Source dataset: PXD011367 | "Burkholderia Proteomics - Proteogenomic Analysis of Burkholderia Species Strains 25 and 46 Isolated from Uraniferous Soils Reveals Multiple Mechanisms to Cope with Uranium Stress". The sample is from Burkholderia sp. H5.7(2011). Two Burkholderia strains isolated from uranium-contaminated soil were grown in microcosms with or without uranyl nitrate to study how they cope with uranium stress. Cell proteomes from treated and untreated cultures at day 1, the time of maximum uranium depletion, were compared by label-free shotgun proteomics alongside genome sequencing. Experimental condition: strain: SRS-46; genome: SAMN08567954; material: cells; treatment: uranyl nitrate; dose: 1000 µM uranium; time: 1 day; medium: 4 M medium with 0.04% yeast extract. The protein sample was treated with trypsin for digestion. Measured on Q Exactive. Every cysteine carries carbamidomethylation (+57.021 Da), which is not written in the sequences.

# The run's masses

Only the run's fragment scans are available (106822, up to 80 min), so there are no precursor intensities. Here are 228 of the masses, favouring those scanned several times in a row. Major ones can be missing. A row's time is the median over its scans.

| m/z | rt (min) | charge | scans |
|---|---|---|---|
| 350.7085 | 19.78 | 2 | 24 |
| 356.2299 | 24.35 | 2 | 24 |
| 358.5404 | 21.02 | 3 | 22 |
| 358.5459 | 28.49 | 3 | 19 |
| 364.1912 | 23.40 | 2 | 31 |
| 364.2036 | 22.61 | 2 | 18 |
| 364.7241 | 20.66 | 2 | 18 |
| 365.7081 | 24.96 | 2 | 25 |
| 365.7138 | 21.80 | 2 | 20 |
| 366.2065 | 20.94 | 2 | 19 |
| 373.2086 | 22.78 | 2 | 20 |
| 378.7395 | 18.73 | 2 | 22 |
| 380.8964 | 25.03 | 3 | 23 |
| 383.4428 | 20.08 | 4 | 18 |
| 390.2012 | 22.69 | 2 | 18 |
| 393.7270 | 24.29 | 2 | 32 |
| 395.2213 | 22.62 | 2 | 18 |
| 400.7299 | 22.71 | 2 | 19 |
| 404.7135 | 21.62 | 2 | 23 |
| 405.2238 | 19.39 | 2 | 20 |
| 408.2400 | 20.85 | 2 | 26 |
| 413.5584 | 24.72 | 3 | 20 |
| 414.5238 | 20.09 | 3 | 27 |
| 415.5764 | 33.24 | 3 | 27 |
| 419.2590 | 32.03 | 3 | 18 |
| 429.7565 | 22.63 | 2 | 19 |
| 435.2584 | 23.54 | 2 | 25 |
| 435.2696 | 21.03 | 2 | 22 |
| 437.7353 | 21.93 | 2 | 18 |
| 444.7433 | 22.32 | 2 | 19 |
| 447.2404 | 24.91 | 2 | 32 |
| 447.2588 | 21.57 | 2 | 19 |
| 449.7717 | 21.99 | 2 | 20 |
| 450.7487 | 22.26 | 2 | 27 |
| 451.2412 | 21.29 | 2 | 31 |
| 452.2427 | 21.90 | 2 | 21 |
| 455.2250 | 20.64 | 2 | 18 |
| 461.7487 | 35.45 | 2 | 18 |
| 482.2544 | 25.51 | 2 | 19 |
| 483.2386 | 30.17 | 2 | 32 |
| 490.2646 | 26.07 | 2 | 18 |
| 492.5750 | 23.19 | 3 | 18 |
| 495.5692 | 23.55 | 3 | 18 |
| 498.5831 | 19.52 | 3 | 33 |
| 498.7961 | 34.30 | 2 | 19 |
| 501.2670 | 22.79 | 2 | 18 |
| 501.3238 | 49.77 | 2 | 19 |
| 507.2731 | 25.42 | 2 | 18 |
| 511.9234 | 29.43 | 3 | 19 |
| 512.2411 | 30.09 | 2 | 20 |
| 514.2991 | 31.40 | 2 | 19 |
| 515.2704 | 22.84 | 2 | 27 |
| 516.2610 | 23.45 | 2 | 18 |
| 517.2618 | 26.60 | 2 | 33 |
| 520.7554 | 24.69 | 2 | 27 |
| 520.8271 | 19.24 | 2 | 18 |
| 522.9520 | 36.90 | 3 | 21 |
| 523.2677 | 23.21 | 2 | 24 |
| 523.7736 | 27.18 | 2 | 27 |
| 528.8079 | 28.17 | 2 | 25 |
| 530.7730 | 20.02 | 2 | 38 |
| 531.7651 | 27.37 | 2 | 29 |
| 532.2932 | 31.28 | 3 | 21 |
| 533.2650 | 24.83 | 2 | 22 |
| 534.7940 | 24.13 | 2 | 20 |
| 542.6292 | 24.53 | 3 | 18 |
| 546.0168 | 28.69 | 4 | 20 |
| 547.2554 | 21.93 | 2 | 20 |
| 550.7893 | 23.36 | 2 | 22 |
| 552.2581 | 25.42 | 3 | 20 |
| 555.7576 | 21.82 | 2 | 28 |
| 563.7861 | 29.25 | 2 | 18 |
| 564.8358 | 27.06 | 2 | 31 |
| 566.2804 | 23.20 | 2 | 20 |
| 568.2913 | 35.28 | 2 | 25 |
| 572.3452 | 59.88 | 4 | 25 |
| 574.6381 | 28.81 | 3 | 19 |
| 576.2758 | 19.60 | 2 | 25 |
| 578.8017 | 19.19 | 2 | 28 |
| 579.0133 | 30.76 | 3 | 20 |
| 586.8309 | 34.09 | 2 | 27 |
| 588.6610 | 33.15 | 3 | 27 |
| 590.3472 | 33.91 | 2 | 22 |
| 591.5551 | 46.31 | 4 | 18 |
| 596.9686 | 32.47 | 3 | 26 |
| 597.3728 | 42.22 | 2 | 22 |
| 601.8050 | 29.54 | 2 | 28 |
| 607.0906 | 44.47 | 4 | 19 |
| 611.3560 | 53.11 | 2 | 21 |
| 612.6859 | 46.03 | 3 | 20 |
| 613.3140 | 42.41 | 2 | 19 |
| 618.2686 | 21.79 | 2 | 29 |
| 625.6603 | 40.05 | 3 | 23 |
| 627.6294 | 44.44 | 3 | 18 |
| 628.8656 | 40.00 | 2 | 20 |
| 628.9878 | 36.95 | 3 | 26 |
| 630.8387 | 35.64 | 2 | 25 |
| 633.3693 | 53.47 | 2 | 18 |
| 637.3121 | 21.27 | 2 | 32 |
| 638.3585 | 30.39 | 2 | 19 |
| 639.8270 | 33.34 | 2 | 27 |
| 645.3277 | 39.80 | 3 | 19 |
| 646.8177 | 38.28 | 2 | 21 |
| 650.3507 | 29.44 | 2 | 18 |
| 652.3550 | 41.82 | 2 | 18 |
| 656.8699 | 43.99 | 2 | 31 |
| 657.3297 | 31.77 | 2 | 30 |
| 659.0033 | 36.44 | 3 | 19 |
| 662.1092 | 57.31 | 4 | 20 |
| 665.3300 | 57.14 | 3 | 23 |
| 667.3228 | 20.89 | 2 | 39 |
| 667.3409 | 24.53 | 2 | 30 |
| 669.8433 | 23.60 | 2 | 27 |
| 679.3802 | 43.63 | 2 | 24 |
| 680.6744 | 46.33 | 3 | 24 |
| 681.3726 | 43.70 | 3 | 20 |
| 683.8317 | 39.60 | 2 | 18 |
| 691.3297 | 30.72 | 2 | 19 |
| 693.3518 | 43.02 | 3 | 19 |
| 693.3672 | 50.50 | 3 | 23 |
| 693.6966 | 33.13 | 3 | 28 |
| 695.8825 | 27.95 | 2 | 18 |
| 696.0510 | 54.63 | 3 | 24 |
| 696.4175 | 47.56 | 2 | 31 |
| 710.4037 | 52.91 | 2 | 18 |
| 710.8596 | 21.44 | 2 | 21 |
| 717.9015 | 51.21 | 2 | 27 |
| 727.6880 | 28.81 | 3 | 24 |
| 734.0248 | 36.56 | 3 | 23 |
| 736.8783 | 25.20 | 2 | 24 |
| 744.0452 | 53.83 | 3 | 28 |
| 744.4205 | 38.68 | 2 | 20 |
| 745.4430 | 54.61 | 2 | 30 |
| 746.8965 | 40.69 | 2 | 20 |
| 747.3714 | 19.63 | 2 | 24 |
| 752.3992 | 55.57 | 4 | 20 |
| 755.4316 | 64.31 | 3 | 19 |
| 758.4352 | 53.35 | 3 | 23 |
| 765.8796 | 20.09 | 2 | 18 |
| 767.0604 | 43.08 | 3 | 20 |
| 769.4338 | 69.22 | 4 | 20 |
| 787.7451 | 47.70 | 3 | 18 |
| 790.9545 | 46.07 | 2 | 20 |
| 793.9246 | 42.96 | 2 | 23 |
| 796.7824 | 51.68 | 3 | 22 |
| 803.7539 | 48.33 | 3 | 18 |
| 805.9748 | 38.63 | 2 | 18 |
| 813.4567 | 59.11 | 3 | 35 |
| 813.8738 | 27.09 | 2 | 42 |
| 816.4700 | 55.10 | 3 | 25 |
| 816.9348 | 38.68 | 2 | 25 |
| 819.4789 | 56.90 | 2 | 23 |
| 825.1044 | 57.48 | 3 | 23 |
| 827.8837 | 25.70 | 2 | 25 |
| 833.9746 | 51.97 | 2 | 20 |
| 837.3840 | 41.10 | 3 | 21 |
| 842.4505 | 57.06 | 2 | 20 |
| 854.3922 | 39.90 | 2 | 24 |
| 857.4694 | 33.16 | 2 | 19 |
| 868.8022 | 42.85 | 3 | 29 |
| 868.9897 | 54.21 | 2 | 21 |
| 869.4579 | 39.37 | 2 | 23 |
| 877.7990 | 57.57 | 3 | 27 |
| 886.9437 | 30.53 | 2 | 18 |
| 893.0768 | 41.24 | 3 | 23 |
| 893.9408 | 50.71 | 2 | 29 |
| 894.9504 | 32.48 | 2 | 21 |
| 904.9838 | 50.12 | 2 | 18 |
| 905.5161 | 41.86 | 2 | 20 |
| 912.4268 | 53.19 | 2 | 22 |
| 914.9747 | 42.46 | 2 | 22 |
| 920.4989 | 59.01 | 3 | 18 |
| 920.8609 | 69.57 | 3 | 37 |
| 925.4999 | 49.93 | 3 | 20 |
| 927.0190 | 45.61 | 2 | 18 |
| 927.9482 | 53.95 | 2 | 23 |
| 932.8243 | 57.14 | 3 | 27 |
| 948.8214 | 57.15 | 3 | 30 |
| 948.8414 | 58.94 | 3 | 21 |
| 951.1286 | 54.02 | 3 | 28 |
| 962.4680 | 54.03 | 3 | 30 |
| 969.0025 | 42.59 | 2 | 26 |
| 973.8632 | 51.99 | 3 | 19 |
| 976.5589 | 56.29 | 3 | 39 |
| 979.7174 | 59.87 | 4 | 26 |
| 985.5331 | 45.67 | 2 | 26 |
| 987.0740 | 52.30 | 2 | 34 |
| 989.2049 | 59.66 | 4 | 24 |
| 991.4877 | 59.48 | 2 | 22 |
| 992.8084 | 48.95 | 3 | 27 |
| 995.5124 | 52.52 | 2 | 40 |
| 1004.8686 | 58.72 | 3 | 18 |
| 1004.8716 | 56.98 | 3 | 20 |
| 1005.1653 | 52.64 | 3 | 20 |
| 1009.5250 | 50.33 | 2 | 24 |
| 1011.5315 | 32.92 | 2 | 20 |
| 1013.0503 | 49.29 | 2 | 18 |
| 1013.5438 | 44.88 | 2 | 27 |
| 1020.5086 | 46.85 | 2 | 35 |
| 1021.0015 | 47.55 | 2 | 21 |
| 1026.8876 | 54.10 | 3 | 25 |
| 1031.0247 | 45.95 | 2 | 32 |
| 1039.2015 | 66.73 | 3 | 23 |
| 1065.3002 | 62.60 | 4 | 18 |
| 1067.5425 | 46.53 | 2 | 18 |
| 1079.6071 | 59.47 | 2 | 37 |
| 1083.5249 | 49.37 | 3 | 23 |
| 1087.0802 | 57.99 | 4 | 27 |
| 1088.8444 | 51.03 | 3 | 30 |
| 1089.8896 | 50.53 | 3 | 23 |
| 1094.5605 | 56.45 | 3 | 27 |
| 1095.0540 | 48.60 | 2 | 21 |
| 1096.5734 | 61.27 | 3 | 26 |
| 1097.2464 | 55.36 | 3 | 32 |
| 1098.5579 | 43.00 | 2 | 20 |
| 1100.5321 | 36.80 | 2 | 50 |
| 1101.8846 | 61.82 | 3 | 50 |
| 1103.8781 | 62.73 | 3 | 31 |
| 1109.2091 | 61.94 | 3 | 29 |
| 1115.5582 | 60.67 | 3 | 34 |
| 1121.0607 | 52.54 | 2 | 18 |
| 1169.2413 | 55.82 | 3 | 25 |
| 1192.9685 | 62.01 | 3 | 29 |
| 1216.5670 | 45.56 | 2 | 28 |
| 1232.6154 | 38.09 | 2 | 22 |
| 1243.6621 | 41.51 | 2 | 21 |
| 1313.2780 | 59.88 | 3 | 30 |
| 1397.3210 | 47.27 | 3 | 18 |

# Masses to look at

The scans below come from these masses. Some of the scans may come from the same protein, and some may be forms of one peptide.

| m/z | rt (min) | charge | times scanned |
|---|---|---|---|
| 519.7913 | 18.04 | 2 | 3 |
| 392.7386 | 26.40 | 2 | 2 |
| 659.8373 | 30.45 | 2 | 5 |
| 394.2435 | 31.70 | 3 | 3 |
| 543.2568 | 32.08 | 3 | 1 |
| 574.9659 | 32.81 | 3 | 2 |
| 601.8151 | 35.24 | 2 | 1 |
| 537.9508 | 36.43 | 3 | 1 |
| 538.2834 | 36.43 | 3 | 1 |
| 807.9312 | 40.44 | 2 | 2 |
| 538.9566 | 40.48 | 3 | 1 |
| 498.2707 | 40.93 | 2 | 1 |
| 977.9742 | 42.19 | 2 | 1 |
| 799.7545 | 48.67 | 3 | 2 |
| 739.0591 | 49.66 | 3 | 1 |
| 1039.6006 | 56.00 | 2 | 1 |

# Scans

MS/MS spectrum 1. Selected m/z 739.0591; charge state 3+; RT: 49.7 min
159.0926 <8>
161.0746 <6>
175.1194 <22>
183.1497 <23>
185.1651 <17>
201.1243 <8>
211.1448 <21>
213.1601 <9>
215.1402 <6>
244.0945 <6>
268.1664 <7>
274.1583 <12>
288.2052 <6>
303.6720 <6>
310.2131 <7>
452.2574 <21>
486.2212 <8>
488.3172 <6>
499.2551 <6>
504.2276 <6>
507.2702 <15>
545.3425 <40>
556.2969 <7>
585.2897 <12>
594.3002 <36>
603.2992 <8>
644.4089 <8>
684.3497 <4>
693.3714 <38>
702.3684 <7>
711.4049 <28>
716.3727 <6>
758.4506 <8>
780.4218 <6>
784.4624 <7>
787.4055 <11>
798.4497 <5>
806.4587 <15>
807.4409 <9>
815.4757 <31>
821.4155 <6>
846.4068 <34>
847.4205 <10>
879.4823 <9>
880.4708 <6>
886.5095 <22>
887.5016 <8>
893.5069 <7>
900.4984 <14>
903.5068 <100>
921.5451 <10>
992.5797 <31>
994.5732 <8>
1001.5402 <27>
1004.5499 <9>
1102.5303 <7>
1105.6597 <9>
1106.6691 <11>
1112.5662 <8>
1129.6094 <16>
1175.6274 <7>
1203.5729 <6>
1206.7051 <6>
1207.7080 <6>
Call: VTDTSVVLDGVQDAGNVGSILR
Probability: 0.99
Other contenders: none
Interpreted peaks:
175.1194 → y1
288.2052 → y2
488.3172 → y4
545.3425 → y5
644.4089 → y6
758.4506 → y7
815.4757 → y8
886.5095 → y9
1001.5402 → y10
1129.6094 → y11
201.1243 → b2
504.2276 → b5
603.2992 → b6
702.3684 → b7
798.4497 → y8-NH3
1112.5662 → y11-NH3
556.2969 → y11-H2O++
486.2212 → b5-H2O
585.2897 → b6-H2O
684.3497 → b7-H2O
244.0945 → DAG internal

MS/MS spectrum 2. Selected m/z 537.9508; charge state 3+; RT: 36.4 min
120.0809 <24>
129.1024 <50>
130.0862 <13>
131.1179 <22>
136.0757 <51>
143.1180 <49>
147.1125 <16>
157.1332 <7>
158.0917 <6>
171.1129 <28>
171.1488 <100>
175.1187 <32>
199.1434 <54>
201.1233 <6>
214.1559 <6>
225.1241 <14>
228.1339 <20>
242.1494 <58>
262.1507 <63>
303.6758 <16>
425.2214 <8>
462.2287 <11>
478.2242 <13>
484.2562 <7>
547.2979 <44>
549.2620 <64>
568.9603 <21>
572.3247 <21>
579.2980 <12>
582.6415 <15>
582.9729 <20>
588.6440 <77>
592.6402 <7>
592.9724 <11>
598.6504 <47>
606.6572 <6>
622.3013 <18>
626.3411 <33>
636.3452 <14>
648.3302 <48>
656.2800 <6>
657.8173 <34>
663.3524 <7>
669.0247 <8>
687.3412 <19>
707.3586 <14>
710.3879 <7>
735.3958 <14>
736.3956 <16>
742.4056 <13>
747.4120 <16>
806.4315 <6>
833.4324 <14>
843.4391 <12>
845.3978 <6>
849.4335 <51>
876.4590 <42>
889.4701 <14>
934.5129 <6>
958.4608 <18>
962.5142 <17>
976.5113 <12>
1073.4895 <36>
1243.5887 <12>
Call: VVVAGIDDYDRVYK
Probability: 0.99
Other contenders: none
Interpreted peaks:
147.1125 → y1
843.4391 → y6
958.4608 → y7
1073.4895 → y8
1243.5887 → y10
622.3013 → y10++
657.8173 → y11++
707.3586 → y12++
199.1434 → b2
129.1024 → y1-H2O
130.0862 → y1-NH3
663.3524 → y5-NH3
171.1488 → a2
228.1339 → VAG internal
242.1494 → AGI internal
136.0757 → immonium Y

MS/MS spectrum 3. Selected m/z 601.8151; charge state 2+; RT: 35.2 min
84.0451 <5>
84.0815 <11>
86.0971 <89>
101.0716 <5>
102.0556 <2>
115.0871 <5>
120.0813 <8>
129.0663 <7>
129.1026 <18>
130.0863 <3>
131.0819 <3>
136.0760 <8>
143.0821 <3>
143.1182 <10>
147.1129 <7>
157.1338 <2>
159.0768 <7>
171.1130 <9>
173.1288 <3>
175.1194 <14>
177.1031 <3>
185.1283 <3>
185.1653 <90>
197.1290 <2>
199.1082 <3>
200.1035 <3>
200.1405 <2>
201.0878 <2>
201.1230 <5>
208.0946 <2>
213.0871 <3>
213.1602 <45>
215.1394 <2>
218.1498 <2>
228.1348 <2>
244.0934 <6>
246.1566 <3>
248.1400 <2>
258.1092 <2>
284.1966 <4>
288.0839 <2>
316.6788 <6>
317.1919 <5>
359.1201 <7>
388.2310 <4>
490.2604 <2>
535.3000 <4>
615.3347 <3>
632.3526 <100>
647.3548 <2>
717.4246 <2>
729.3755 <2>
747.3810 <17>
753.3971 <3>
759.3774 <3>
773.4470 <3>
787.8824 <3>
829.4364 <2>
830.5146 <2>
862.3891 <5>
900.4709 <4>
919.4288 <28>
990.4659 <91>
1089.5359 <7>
Call: IVAGDDPFAAAR
Probability: 0.99
Other contenders: none
Interpreted peaks:
175.1194 → y1
246.1566 → y2
317.1919 → y3
388.2310 → y4
535.3000 → y5
632.3526 → y6
316.6788 → y6++
747.3810 → y7
919.4288 → y9
990.4659 → y10
1089.5359 → y11
213.1602 → b2
284.1966 → b3
729.3755 → y7-H2O
185.1653 → a2
101.0716 → AG-CO internal
115.0871 → AA-CO internal
129.0663 → AG internal
143.0821 → AA internal
143.1182 → VA-CO internal
171.1130 → VA internal
213.0871 → DP internal
228.1348 → VAG internal
244.0934 → AGD internal
288.0839 → GDD internal
359.1201 → AGDD internal
86.0971 → immonium L/I
120.0813 → immonium F

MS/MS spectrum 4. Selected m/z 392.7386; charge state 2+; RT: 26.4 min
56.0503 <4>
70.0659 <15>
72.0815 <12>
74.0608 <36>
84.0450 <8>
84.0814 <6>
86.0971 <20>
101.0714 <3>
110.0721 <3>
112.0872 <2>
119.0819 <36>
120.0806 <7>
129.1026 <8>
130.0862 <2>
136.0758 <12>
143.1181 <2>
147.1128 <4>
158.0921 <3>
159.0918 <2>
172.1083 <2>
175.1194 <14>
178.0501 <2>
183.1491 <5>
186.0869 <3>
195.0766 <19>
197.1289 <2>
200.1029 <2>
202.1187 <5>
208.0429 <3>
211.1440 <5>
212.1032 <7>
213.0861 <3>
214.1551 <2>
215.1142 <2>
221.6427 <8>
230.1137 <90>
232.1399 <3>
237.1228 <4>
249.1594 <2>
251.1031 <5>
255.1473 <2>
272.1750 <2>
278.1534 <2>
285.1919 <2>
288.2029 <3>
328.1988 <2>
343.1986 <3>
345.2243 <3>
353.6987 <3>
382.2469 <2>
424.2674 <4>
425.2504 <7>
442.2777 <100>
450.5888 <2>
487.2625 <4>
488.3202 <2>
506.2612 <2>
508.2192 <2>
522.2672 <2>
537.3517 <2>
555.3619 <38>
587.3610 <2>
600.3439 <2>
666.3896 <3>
Call: TQIPLGR
Probability: 0.99
Other contenders: none
Interpreted peaks:
175.1194 → y1
232.1399 → y2
345.2243 → y3
442.2777 → y4
221.6427 → y4++
555.3619 → y5
230.1137 → b2
343.1986 → b3
158.0921 → y1-NH3
215.1142 → y2-NH3
328.1988 → y3-NH3
424.2674 → y4-H2O
425.2504 → y4-NH3
666.3896 → y6-NH3
212.1032 → b2-H2O
213.0861 → b2-NH3
74.0608 → a1
202.1187 → a2
183.1491 → IP-CO internal
211.1440 → IP internal
70.0659 → immonium P
84.0450 → immonium Q-NH3
86.0971 → immonium L/I
101.0714 → immonium Q
112.0872 → immonium R-NH3

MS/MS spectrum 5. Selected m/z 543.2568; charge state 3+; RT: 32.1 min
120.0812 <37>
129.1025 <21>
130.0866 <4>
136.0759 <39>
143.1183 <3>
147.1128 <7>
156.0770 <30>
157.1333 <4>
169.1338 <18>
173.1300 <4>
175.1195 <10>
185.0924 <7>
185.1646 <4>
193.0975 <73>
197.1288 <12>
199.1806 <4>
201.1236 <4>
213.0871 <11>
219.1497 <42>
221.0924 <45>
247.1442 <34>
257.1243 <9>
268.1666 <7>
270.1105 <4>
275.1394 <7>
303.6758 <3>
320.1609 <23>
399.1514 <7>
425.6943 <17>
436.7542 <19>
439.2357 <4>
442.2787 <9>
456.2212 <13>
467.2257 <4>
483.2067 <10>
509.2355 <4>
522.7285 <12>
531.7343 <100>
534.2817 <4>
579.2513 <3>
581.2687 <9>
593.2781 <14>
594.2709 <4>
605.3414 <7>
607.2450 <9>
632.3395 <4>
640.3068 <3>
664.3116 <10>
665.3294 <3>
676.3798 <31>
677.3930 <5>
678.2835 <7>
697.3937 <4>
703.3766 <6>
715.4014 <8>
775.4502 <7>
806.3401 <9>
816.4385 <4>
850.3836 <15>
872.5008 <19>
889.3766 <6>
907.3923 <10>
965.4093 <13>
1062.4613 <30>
Call: GYVFVPDGEAHAQTH
Probability: 0.99
Other contenders: none
Interpreted peaks:
156.0770 → y1
257.1243 → y2
193.0975 → y3++
456.2212 → y4
593.2781 → y5
664.3116 → y6
850.3836 → y8
425.6943 → y8++
965.4093 → y9
483.2067 → y9++
1062.4613 → y10
531.7343 → y10++
581.2687 → y11++
221.0924 → b2
320.1609 → b3
467.2257 → b4
522.7285 → y10-H2O++
439.2357 → a4
169.1338 → VP-CO internal
185.0924 → PD-CO internal
197.1288 → VP internal
213.0871 → PD internal
219.1497 → VF-CO internal
247.1442 → VF internal
270.1105 → PDG internal
399.1514 → PDGE internal
607.2450 → PDGEAH internal
120.0812 → immonium F
136.0759 → immonium Y

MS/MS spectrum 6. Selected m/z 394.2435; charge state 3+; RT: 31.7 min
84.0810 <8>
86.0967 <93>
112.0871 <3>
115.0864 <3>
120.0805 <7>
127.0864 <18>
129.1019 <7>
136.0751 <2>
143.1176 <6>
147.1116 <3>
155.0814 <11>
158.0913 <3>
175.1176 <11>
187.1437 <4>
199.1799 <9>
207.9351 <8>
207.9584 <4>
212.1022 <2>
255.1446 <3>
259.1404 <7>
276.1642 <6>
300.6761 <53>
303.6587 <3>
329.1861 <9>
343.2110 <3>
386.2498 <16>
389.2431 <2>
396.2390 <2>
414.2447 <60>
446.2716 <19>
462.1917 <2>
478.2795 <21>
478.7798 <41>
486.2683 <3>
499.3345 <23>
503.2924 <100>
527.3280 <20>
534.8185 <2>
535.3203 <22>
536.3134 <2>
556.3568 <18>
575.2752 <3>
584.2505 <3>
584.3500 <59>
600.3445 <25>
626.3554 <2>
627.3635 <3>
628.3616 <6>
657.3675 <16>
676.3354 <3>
Call: not identified
Seems to contain ions of: RVSALGPGGLTR (3+), giving y1 175.1176, y2 276.1642, b3 343.2110, b4 414.2447, y4 446.2716, y5 503.2924, b5 527.3280, b6 584.3500, y6 600.3445, y7 657.3675

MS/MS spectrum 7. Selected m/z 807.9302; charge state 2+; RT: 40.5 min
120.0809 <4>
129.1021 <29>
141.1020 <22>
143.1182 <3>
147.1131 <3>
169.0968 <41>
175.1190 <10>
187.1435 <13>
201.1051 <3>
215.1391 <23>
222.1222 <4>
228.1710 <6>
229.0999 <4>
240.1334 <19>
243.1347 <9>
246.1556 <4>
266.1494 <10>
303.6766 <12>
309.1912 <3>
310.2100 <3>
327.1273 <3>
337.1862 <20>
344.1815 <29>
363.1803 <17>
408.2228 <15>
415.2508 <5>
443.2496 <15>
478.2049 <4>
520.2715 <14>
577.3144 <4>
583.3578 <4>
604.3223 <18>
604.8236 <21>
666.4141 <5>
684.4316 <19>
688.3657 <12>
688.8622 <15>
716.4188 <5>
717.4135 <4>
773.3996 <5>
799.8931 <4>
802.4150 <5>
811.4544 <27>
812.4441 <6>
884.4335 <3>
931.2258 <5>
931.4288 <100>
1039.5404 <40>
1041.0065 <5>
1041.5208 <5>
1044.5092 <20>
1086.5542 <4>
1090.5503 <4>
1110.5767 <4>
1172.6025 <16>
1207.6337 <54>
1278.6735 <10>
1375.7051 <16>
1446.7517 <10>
Call: TLEVKIPAGIDDGMR
Probability: 0.99
Other contenders: none
Interpreted peaks:
175.1190 → y1
363.1803 → y3
478.2049 → y4
931.4288 → y9
1044.5092 → y10
1172.6025 → y11
215.1391 → b2
344.1815 → b3
443.2496 → b4
684.4316 → b6
666.4141 → b6-H2O
187.1435 → a2

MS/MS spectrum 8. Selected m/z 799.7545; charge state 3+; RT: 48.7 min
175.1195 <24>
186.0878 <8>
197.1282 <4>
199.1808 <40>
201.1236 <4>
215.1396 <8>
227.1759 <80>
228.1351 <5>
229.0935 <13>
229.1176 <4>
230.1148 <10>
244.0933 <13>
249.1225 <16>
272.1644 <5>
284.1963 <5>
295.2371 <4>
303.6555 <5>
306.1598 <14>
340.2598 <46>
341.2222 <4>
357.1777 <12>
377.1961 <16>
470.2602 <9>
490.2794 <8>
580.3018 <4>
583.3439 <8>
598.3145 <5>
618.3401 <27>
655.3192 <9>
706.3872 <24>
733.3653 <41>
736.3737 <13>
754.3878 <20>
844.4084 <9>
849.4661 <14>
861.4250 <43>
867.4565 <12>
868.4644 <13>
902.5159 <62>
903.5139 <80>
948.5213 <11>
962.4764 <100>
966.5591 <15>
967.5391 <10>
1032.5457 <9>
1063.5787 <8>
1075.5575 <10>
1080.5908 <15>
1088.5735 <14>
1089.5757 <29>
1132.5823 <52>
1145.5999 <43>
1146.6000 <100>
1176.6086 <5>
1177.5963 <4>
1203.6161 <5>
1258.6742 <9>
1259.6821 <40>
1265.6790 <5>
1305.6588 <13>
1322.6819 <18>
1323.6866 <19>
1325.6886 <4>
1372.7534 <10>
Call: EFGALHVLVNNAGITQDQLAMR
Probability: 0.99
Other contenders: none
Interpreted peaks:
175.1195 → y1
306.1598 → y2
377.1961 → y3
490.2794 → y4
618.3401 → y5
733.3653 → y6
861.4250 → y7
962.4764 → y8
1075.5575 → y9
1132.5823 → y10
1203.6161 → y11
1032.5457 → y19++
655.3192 → b6
754.3878 → b7
1080.5908 → b10
1265.6790 → b12
1322.6819 → b13
844.4084 → y7-NH3
736.3737 → b7-H2O
849.4661 → b8-H2O
948.5213 → b9-H2O
1176.6086 → b11-H2O
1177.5963 → b11-NH3
1305.6588 → b13-NH3
249.1225 → a2
186.0878 → NA internal
197.1282 → IT-H2O internal
215.1396 → IT internal
229.0935 → NN internal
230.1148 → TQ internal
244.0933 → QD internal
357.1777 → DQL internal
1323.6866 → b13 M+1

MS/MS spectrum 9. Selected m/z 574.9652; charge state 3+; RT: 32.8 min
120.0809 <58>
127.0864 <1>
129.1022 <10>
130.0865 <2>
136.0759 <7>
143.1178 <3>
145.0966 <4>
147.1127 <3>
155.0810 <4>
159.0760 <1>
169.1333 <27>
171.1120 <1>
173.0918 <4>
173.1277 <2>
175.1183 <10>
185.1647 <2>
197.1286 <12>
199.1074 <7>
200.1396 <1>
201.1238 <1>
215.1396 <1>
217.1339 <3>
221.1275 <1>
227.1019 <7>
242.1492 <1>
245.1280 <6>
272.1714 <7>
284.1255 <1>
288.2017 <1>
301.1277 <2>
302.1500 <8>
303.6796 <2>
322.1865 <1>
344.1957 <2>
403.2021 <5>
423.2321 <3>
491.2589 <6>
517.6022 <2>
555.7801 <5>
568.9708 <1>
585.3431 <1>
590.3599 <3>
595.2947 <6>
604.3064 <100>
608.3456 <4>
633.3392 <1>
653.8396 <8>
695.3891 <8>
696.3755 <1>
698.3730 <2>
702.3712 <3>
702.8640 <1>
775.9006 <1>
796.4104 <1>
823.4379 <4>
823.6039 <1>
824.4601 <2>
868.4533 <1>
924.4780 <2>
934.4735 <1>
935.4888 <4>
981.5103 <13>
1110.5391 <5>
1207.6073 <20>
Call: ATFPVPEGTQSGKTFR
Probability: 0.99
Other contenders: none
Interpreted peaks:
175.1183 → y1
322.1865 → y2
423.2321 → y3
608.3456 → y5
695.3891 → y6
823.4379 → y7
924.4780 → y8
981.5103 → y9
491.2589 → y9++
1110.5391 → y10
555.7801 → y10++
1207.6073 → y11
604.3064 → y11++
653.8396 → y12++
702.3712 → y13++
775.9006 → y14++
517.6022 → y14+++
173.0918 → b2
595.2947 → y11-H2O++
155.0810 → b2-H2O
302.1500 → b3-H2O
145.0966 → a2
159.0760 → GT internal
169.1333 → PV-CO internal
197.1286 → PV internal
199.1074 → PE-CO internal
217.1339 → FP-CO internal
227.1019 → PE internal
245.1280 → FP internal
284.1255 → PEG internal
344.1957 → FPV internal
120.0809 → immonium F

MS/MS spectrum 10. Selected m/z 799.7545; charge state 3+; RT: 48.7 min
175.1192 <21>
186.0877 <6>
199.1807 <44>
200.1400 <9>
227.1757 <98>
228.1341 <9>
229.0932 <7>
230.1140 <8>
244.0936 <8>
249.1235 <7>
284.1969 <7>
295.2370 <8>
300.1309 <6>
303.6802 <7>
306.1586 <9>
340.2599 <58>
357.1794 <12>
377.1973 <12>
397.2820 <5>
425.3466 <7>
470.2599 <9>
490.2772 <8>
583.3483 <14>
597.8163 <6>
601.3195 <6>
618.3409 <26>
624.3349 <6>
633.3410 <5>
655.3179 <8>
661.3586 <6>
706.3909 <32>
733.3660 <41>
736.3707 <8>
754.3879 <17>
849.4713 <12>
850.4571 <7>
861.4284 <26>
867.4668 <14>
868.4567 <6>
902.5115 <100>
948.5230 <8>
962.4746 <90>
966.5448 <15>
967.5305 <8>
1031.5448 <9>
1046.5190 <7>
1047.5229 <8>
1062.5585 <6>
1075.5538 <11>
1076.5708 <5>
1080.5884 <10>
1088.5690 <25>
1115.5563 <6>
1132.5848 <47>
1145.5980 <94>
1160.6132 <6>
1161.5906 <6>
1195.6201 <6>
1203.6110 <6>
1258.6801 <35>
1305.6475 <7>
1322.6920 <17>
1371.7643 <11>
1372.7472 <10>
The same precursor as scan 8 and at about the same time. The peaks in common include that scan's y4, y5, y6, y7, y8, y9, y10 and y11.
Call: EFGALHVLVNNAGITQDQLAMR
Probability: 0.99
Other contenders: none
Interpreted peaks:
175.1192 → y1
306.1586 → y2
377.1973 → y3
490.2772 → y4
618.3409 → y5
733.3660 → y6
861.4284 → y7
962.4746 → y8
1075.5538 → y9
1132.5848 → y10
1203.6110 → y11
655.3179 → b6
754.3879 → b7
867.4668 → b8
966.5448 → b9
1080.5884 → b10
597.8163 → b11++
633.3410 → b12++
1322.6920 → b13
601.3195 → y5-NH3
1115.5563 → y10-NH3
736.3707 → b7-H2O
849.4713 → b8-H2O
948.5230 → b9-H2O
1062.5585 → b10-H2O
624.3349 → b12-H2O++
1305.6475 → b13-NH3
249.1235 → a2
300.1309 → NNA internal
357.1794 → DQL internal

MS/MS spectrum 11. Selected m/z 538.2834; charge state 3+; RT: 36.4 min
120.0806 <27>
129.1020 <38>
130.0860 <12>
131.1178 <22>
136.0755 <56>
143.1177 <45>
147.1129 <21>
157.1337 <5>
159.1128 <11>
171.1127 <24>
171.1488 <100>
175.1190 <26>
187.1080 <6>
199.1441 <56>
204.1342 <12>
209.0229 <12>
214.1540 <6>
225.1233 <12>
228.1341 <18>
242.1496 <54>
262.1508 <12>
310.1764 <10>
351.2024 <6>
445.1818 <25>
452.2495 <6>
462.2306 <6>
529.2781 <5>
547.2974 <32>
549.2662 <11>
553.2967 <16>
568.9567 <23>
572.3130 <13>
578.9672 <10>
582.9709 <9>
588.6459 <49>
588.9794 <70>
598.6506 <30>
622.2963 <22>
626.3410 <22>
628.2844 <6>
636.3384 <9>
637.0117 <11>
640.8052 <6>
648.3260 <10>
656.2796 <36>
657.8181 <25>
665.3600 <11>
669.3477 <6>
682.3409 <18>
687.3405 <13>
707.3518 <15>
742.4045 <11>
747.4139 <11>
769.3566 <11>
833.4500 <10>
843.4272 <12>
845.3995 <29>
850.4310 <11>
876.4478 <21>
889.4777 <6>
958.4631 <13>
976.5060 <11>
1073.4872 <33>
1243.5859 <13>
Call: VVVAGIDDYDRVYK as its M+1 isotope
Probability: 0.99
Other contenders: none
Interpreted peaks:
147.1129 → y1
310.1764 → y2
843.4272 → y6
958.4631 → y7
1073.4872 → y8
1243.5859 → y10
622.2963 → y10++
657.8181 → y11++
707.3518 → y12++
199.1441 → b2
129.1020 → y1-H2O
130.0860 → y1-NH3
171.1488 → a2
228.1341 → VAG internal
242.1496 → AGI internal
136.0755 → immonium Y

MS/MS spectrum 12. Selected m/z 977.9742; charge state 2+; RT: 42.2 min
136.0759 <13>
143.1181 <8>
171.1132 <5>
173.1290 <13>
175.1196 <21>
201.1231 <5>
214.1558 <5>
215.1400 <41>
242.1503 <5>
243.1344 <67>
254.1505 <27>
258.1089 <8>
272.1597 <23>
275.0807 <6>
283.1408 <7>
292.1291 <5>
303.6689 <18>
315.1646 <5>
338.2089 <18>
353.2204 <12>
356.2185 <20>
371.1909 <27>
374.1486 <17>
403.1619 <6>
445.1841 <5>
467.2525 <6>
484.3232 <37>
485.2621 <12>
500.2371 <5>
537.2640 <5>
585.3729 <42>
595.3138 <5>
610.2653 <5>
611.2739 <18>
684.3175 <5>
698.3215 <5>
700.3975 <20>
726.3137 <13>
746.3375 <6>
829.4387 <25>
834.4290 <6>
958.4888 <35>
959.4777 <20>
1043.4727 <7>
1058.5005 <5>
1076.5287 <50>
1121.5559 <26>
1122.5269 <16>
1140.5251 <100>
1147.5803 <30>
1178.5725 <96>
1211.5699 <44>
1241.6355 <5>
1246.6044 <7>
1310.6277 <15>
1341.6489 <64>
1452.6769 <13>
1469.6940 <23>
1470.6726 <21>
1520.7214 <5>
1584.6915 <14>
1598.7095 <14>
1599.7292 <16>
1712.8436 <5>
Call: GITVNCVAPGFIDTDM[Oxidation]TK
Probability: 0.99
Other contenders: none
Interpreted peaks:
611.2739 → y5
1043.4727 → y9
1140.5251 → y10
1211.5699 → y11
1310.6277 → y12
1470.6726 → y13
1584.6915 → y14
171.1132 → b2
272.1597 → b3
485.2621 → b5
1076.5287 → y10-CH4SO
1122.5269 → y10-H2O
1452.6769 → y13-H2O
254.1505 → b3-H2O
353.2204 → b4-H2O
467.2525 → b5-H2O
143.1181 → a2
315.1646 → TVN internal
374.1486 → VNC internal
445.1841 → NCVA internal

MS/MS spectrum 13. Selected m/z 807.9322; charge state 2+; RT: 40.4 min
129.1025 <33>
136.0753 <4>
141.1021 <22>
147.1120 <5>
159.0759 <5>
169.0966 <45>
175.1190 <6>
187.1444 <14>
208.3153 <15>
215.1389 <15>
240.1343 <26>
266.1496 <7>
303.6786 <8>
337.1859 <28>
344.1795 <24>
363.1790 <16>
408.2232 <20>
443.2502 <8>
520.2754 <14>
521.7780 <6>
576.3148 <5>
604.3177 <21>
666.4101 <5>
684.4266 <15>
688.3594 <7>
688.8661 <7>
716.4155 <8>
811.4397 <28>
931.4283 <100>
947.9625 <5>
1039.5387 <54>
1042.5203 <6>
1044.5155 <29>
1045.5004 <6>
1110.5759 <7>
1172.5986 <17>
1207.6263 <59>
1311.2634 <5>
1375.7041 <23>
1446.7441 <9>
The same precursor as scan 7 and at about the same time. The peaks in common include that scan's b3, b4, b6, y1, y3, y9, y10 and y11.
Call: TLEVKIPAGIDDGMR
Probability: 0.99
Other contenders: none
Interpreted peaks:
175.1190 → y1
363.1790 → y3
931.4283 → y9
1044.5155 → y10
1172.5986 → y11
215.1389 → b2
344.1795 → b3
443.2502 → b4
684.4266 → b6
666.4101 → b6-H2O
187.1444 → a2

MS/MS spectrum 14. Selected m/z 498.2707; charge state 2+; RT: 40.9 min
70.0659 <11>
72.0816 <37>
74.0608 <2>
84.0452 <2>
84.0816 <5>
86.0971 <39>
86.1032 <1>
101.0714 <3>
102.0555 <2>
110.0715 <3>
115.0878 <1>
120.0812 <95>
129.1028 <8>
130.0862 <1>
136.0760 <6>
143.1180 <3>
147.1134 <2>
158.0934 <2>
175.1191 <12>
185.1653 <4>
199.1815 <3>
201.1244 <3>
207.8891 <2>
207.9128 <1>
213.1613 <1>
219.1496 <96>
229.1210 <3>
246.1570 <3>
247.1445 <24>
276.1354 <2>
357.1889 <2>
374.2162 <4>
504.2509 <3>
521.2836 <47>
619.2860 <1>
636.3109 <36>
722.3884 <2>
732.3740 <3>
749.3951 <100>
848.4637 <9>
Call: FVLDFQAR
Probability: 0.99
Other contenders: none
Interpreted peaks:
175.1191 → y1
246.1570 → y2
374.2162 → y3
521.2836 → y4
636.3109 → y5
749.3951 → y6
848.4637 → y7
247.1445 → b2
158.0934 → y1-NH3
357.1889 → y3-NH3
619.2860 → y5-NH3
732.3740 → b6-H2O
219.1496 → a2
185.1653 → VL-CO internal
201.1244 → LD-CO internal
213.1613 → VL internal
229.1210 → LD internal
276.1354 → FQ internal
72.0816 → immonium V
84.0452 → immonium Q-NH3
86.0971 → immonium L/I
101.0714 → immonium Q
120.0812 → immonium F

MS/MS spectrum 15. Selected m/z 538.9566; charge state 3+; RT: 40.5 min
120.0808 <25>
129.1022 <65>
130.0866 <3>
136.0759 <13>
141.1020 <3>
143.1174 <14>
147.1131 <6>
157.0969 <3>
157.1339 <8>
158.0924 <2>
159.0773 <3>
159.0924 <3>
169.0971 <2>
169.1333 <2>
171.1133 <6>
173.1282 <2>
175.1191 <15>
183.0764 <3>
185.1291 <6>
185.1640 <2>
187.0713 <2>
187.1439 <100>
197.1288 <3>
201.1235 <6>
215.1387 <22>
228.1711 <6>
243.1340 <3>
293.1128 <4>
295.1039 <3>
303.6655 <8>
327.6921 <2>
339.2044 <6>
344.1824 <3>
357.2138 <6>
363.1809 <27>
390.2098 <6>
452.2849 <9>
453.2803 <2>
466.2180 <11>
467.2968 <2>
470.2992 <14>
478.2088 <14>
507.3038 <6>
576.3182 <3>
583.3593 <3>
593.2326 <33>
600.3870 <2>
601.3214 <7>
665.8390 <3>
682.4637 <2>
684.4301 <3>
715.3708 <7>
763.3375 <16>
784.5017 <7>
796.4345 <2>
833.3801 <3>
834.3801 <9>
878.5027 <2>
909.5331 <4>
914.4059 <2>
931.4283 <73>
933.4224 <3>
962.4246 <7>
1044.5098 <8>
Same neutral mass as scan 13, at another charge and at about the same time. Recurring here: that scan's b2, b3, b6, y1, y3, y9 and y10.
Call: TLEVKIPAGIDDGMR
Probability: 0.99
Other contenders: none
Interpreted peaks:
175.1191 → y1
363.1809 → y3
478.2088 → y4
593.2326 → y5
763.3375 → y7
834.3801 → y8
931.4283 → y9
466.2180 → y9++
1044.5098 → y10
215.1387 → b2
344.1824 → b3
684.4301 → b6
909.5331 → b9
158.0924 → y1-NH3
914.4059 → y9-NH3
197.1288 → b2-H2O
187.1439 → a2
141.1020 → PA-CO internal
143.1174 → GI-CO internal
169.0971 → PA internal
171.1133 → GI internal
228.1711 → VK internal
243.1340 → LE internal
339.2044 → IPAG internal
357.2138 → EVK internal
470.2992 → LEVK internal

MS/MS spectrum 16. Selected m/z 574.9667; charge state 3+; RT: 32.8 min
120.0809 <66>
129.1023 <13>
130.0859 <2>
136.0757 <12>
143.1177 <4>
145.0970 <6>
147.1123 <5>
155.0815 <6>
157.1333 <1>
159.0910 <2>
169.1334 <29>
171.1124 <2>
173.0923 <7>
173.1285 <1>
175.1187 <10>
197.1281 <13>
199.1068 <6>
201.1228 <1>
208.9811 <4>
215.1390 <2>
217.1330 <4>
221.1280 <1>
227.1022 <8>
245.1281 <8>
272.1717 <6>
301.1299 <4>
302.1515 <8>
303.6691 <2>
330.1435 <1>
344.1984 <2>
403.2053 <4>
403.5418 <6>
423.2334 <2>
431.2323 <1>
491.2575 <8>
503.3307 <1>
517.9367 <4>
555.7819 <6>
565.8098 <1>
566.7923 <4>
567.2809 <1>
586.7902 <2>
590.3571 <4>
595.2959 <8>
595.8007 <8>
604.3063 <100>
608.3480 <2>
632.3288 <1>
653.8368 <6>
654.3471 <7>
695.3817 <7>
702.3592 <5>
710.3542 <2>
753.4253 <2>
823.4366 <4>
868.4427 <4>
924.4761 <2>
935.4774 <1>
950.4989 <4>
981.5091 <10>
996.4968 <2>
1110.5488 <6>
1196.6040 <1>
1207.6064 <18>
The same precursor as scan 9 and at about the same time. Recurring here: scan 9's y9, y9++, y10, y10++, y11, y11++, y12++ and y13++.
Call: ATFPVPEGTQSGKTFR
Probability: 0.99
Other contenders: none
Interpreted peaks:
175.1187 → y1
423.2334 → y3
608.3480 → y5
695.3817 → y6
823.4366 → y7
924.4761 → y8
981.5091 → y9
491.2575 → y9++
1110.5488 → y10
555.7819 → y10++
1207.6064 → y11
604.3063 → y11++
653.8368 → y12++
702.3592 → y13++
173.0923 → b2
595.2959 → y11-H2O++
595.8007 → y11-NH3++
155.0815 → b2-H2O
302.1515 → b3-H2O
145.0970 → a2
169.1334 → PV-CO internal
197.1281 → PV internal
199.1068 → PE-CO internal
217.1330 → FP-CO internal
227.1022 → PE internal
245.1281 → FP internal
344.1984 → FPV internal
120.0809 → immonium F

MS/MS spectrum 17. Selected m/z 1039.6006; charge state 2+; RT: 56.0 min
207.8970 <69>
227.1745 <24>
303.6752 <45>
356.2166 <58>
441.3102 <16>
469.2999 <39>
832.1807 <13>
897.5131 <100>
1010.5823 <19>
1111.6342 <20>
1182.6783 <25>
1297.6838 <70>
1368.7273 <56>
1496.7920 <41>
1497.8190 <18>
Call: LLELLQADATLPIAELAQR
Probability: 0.99
Other contenders: none
Interpreted peaks:
897.5131 → y8
1010.5823 → y9
1111.6342 → y10
1182.6783 → y11
1368.7273 → y13
1496.7920 → y14
227.1745 → b2
356.2166 → b3
469.2999 → b4

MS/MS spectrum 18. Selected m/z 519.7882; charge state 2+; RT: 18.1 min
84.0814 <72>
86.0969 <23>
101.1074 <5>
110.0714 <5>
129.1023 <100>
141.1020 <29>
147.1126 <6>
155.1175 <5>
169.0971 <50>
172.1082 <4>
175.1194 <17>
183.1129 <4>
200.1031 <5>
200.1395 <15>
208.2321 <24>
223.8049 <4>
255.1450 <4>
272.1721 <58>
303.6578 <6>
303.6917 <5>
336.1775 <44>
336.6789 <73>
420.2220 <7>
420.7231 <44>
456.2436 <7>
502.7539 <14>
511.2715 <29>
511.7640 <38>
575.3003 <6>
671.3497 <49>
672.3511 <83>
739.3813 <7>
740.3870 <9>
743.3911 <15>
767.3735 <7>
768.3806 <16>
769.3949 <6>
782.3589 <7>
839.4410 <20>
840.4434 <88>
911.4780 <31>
Call: unassigned

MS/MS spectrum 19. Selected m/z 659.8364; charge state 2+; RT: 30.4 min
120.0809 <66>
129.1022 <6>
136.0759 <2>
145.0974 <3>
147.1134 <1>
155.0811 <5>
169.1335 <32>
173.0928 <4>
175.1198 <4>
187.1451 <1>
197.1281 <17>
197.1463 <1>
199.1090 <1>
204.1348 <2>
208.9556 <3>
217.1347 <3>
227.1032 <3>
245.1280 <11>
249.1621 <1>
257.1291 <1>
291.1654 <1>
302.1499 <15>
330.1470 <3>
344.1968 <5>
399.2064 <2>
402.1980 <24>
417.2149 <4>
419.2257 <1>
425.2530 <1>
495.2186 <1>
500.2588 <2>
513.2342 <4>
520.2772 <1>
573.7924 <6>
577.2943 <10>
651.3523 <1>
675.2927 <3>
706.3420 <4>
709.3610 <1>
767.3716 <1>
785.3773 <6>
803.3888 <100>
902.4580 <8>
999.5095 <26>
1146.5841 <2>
Against scan 9, this peptide measures about 404.22 Da lighter. The peaks in common include scan 9's b2. Moved by the same mass: that scan's y5 to 204.1348 (y2 here), y6 to 291.1654 (y3 here), y7 to 419.2257 (y4 here), y9 to 577.2943 (y6 here), y11 to 803.3888 (y8 here).
Call: ATFPVPEGTQSGK
Probability: 0.99
Other contenders: none
Interpreted peaks:
147.1134 → y1
204.1348 → y2
291.1654 → y3
419.2257 → y4
520.2772 → y5
577.2943 → y6
706.3420 → y7
803.3888 → y8
402.1980 → y8++
902.4580 → y9
999.5095 → y10
500.2588 → y10++
1146.5841 → y11
573.7924 → y11++
173.0928 → b2
417.2149 → b4
129.1022 → y1-H2O
785.3773 → y8-H2O
155.0811 → b2-H2O
302.1499 → b3-H2O
399.2064 → b4-H2O
145.0974 → a2
169.1335 → PV-CO internal
197.1281 → PV internal
199.1090 → PE-CO internal
217.1347 → FP-CO internal
227.1032 → PE internal
245.1280 → FP internal
344.1968 → FPV internal
513.2342 → PEGTQ internal
120.0809 → immonium F

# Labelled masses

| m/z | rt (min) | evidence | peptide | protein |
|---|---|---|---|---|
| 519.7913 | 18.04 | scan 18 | unlabelled | - |
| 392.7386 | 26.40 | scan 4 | TQIPLGR | fabG |
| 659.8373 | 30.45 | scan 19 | ATFPVPEGTQSGK | dnaJ |
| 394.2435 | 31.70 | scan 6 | unlabelled | - |
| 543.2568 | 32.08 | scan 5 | GYVFVPDGEAHAQTH | ompR |
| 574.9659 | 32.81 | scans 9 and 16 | ATFPVPEGTQSGKTFR | dnaJ |
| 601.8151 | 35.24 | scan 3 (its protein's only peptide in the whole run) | IVAGDDPFAAAR | PfkB carbohydrate kinase family protein (A0AA89CGI3) (rests on one peptide) |
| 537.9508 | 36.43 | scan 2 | VVVAGIDDYDRVYK | Transcriptional regulator (A0A0J5W7J1) |
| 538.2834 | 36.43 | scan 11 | VVVAGIDDYDRVYK as its M+1 isotope | Transcriptional regulator (A0A0J5W7J1) |
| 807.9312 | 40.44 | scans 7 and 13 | TLEVKIPAGIDDGMR | dnaJ |
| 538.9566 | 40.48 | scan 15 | TLEVKIPAGIDDGMR | dnaJ |
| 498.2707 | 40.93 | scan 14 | FVLDFQAR | ompR |
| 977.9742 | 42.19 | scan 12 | GITVNCVAPGFIDTDM[Oxidation]TK | fabG |
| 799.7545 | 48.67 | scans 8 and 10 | EFGALHVLVNNAGITQDQLAMR | fabG |
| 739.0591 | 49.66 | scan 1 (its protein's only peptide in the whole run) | VTDTSVVLDGVQDAGNVGSILR | RNA methyltransferase (A0A1R1JEG4) (rests on one peptide) |
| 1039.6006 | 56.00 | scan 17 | LLELLQADATLPIAELAQR | Transcriptional regulator (A0A0J5W7J1) |

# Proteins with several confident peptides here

- Scans 2, 11 and 17: 2 peptides of Transcriptional regulator (VL15_34600, A0A0J5W7J1, Burkholderia cepacia). These scans cover residues 8-26 and 108-121 of its 156 residues.
- Scans 4, 8, 10 and 12: 3 peptides of 3-oxoacyl-[acyl-carrier-protein] reductase (fabG, A0A107EV99, Burkholderia ubonensis). These scans cover residues 81-102, 178-195 and 207-213 of its 249 residues.
- Scans 5 and 14: 2 peptides of Response regulator (ompR, A0A102UNQ5, Burkholderia cepacia). These scans cover residues 141-148 and 227-241 of its 241 residues.
- Scans 7, 9, 13, 15, 16 and 19: 3 peptides of Chaperone protein DnaJ (dnaJ, A0AB73FZG7, Burkholderia ubonensis). These scans cover residues 217-231 and 295-310 of its 377 residues.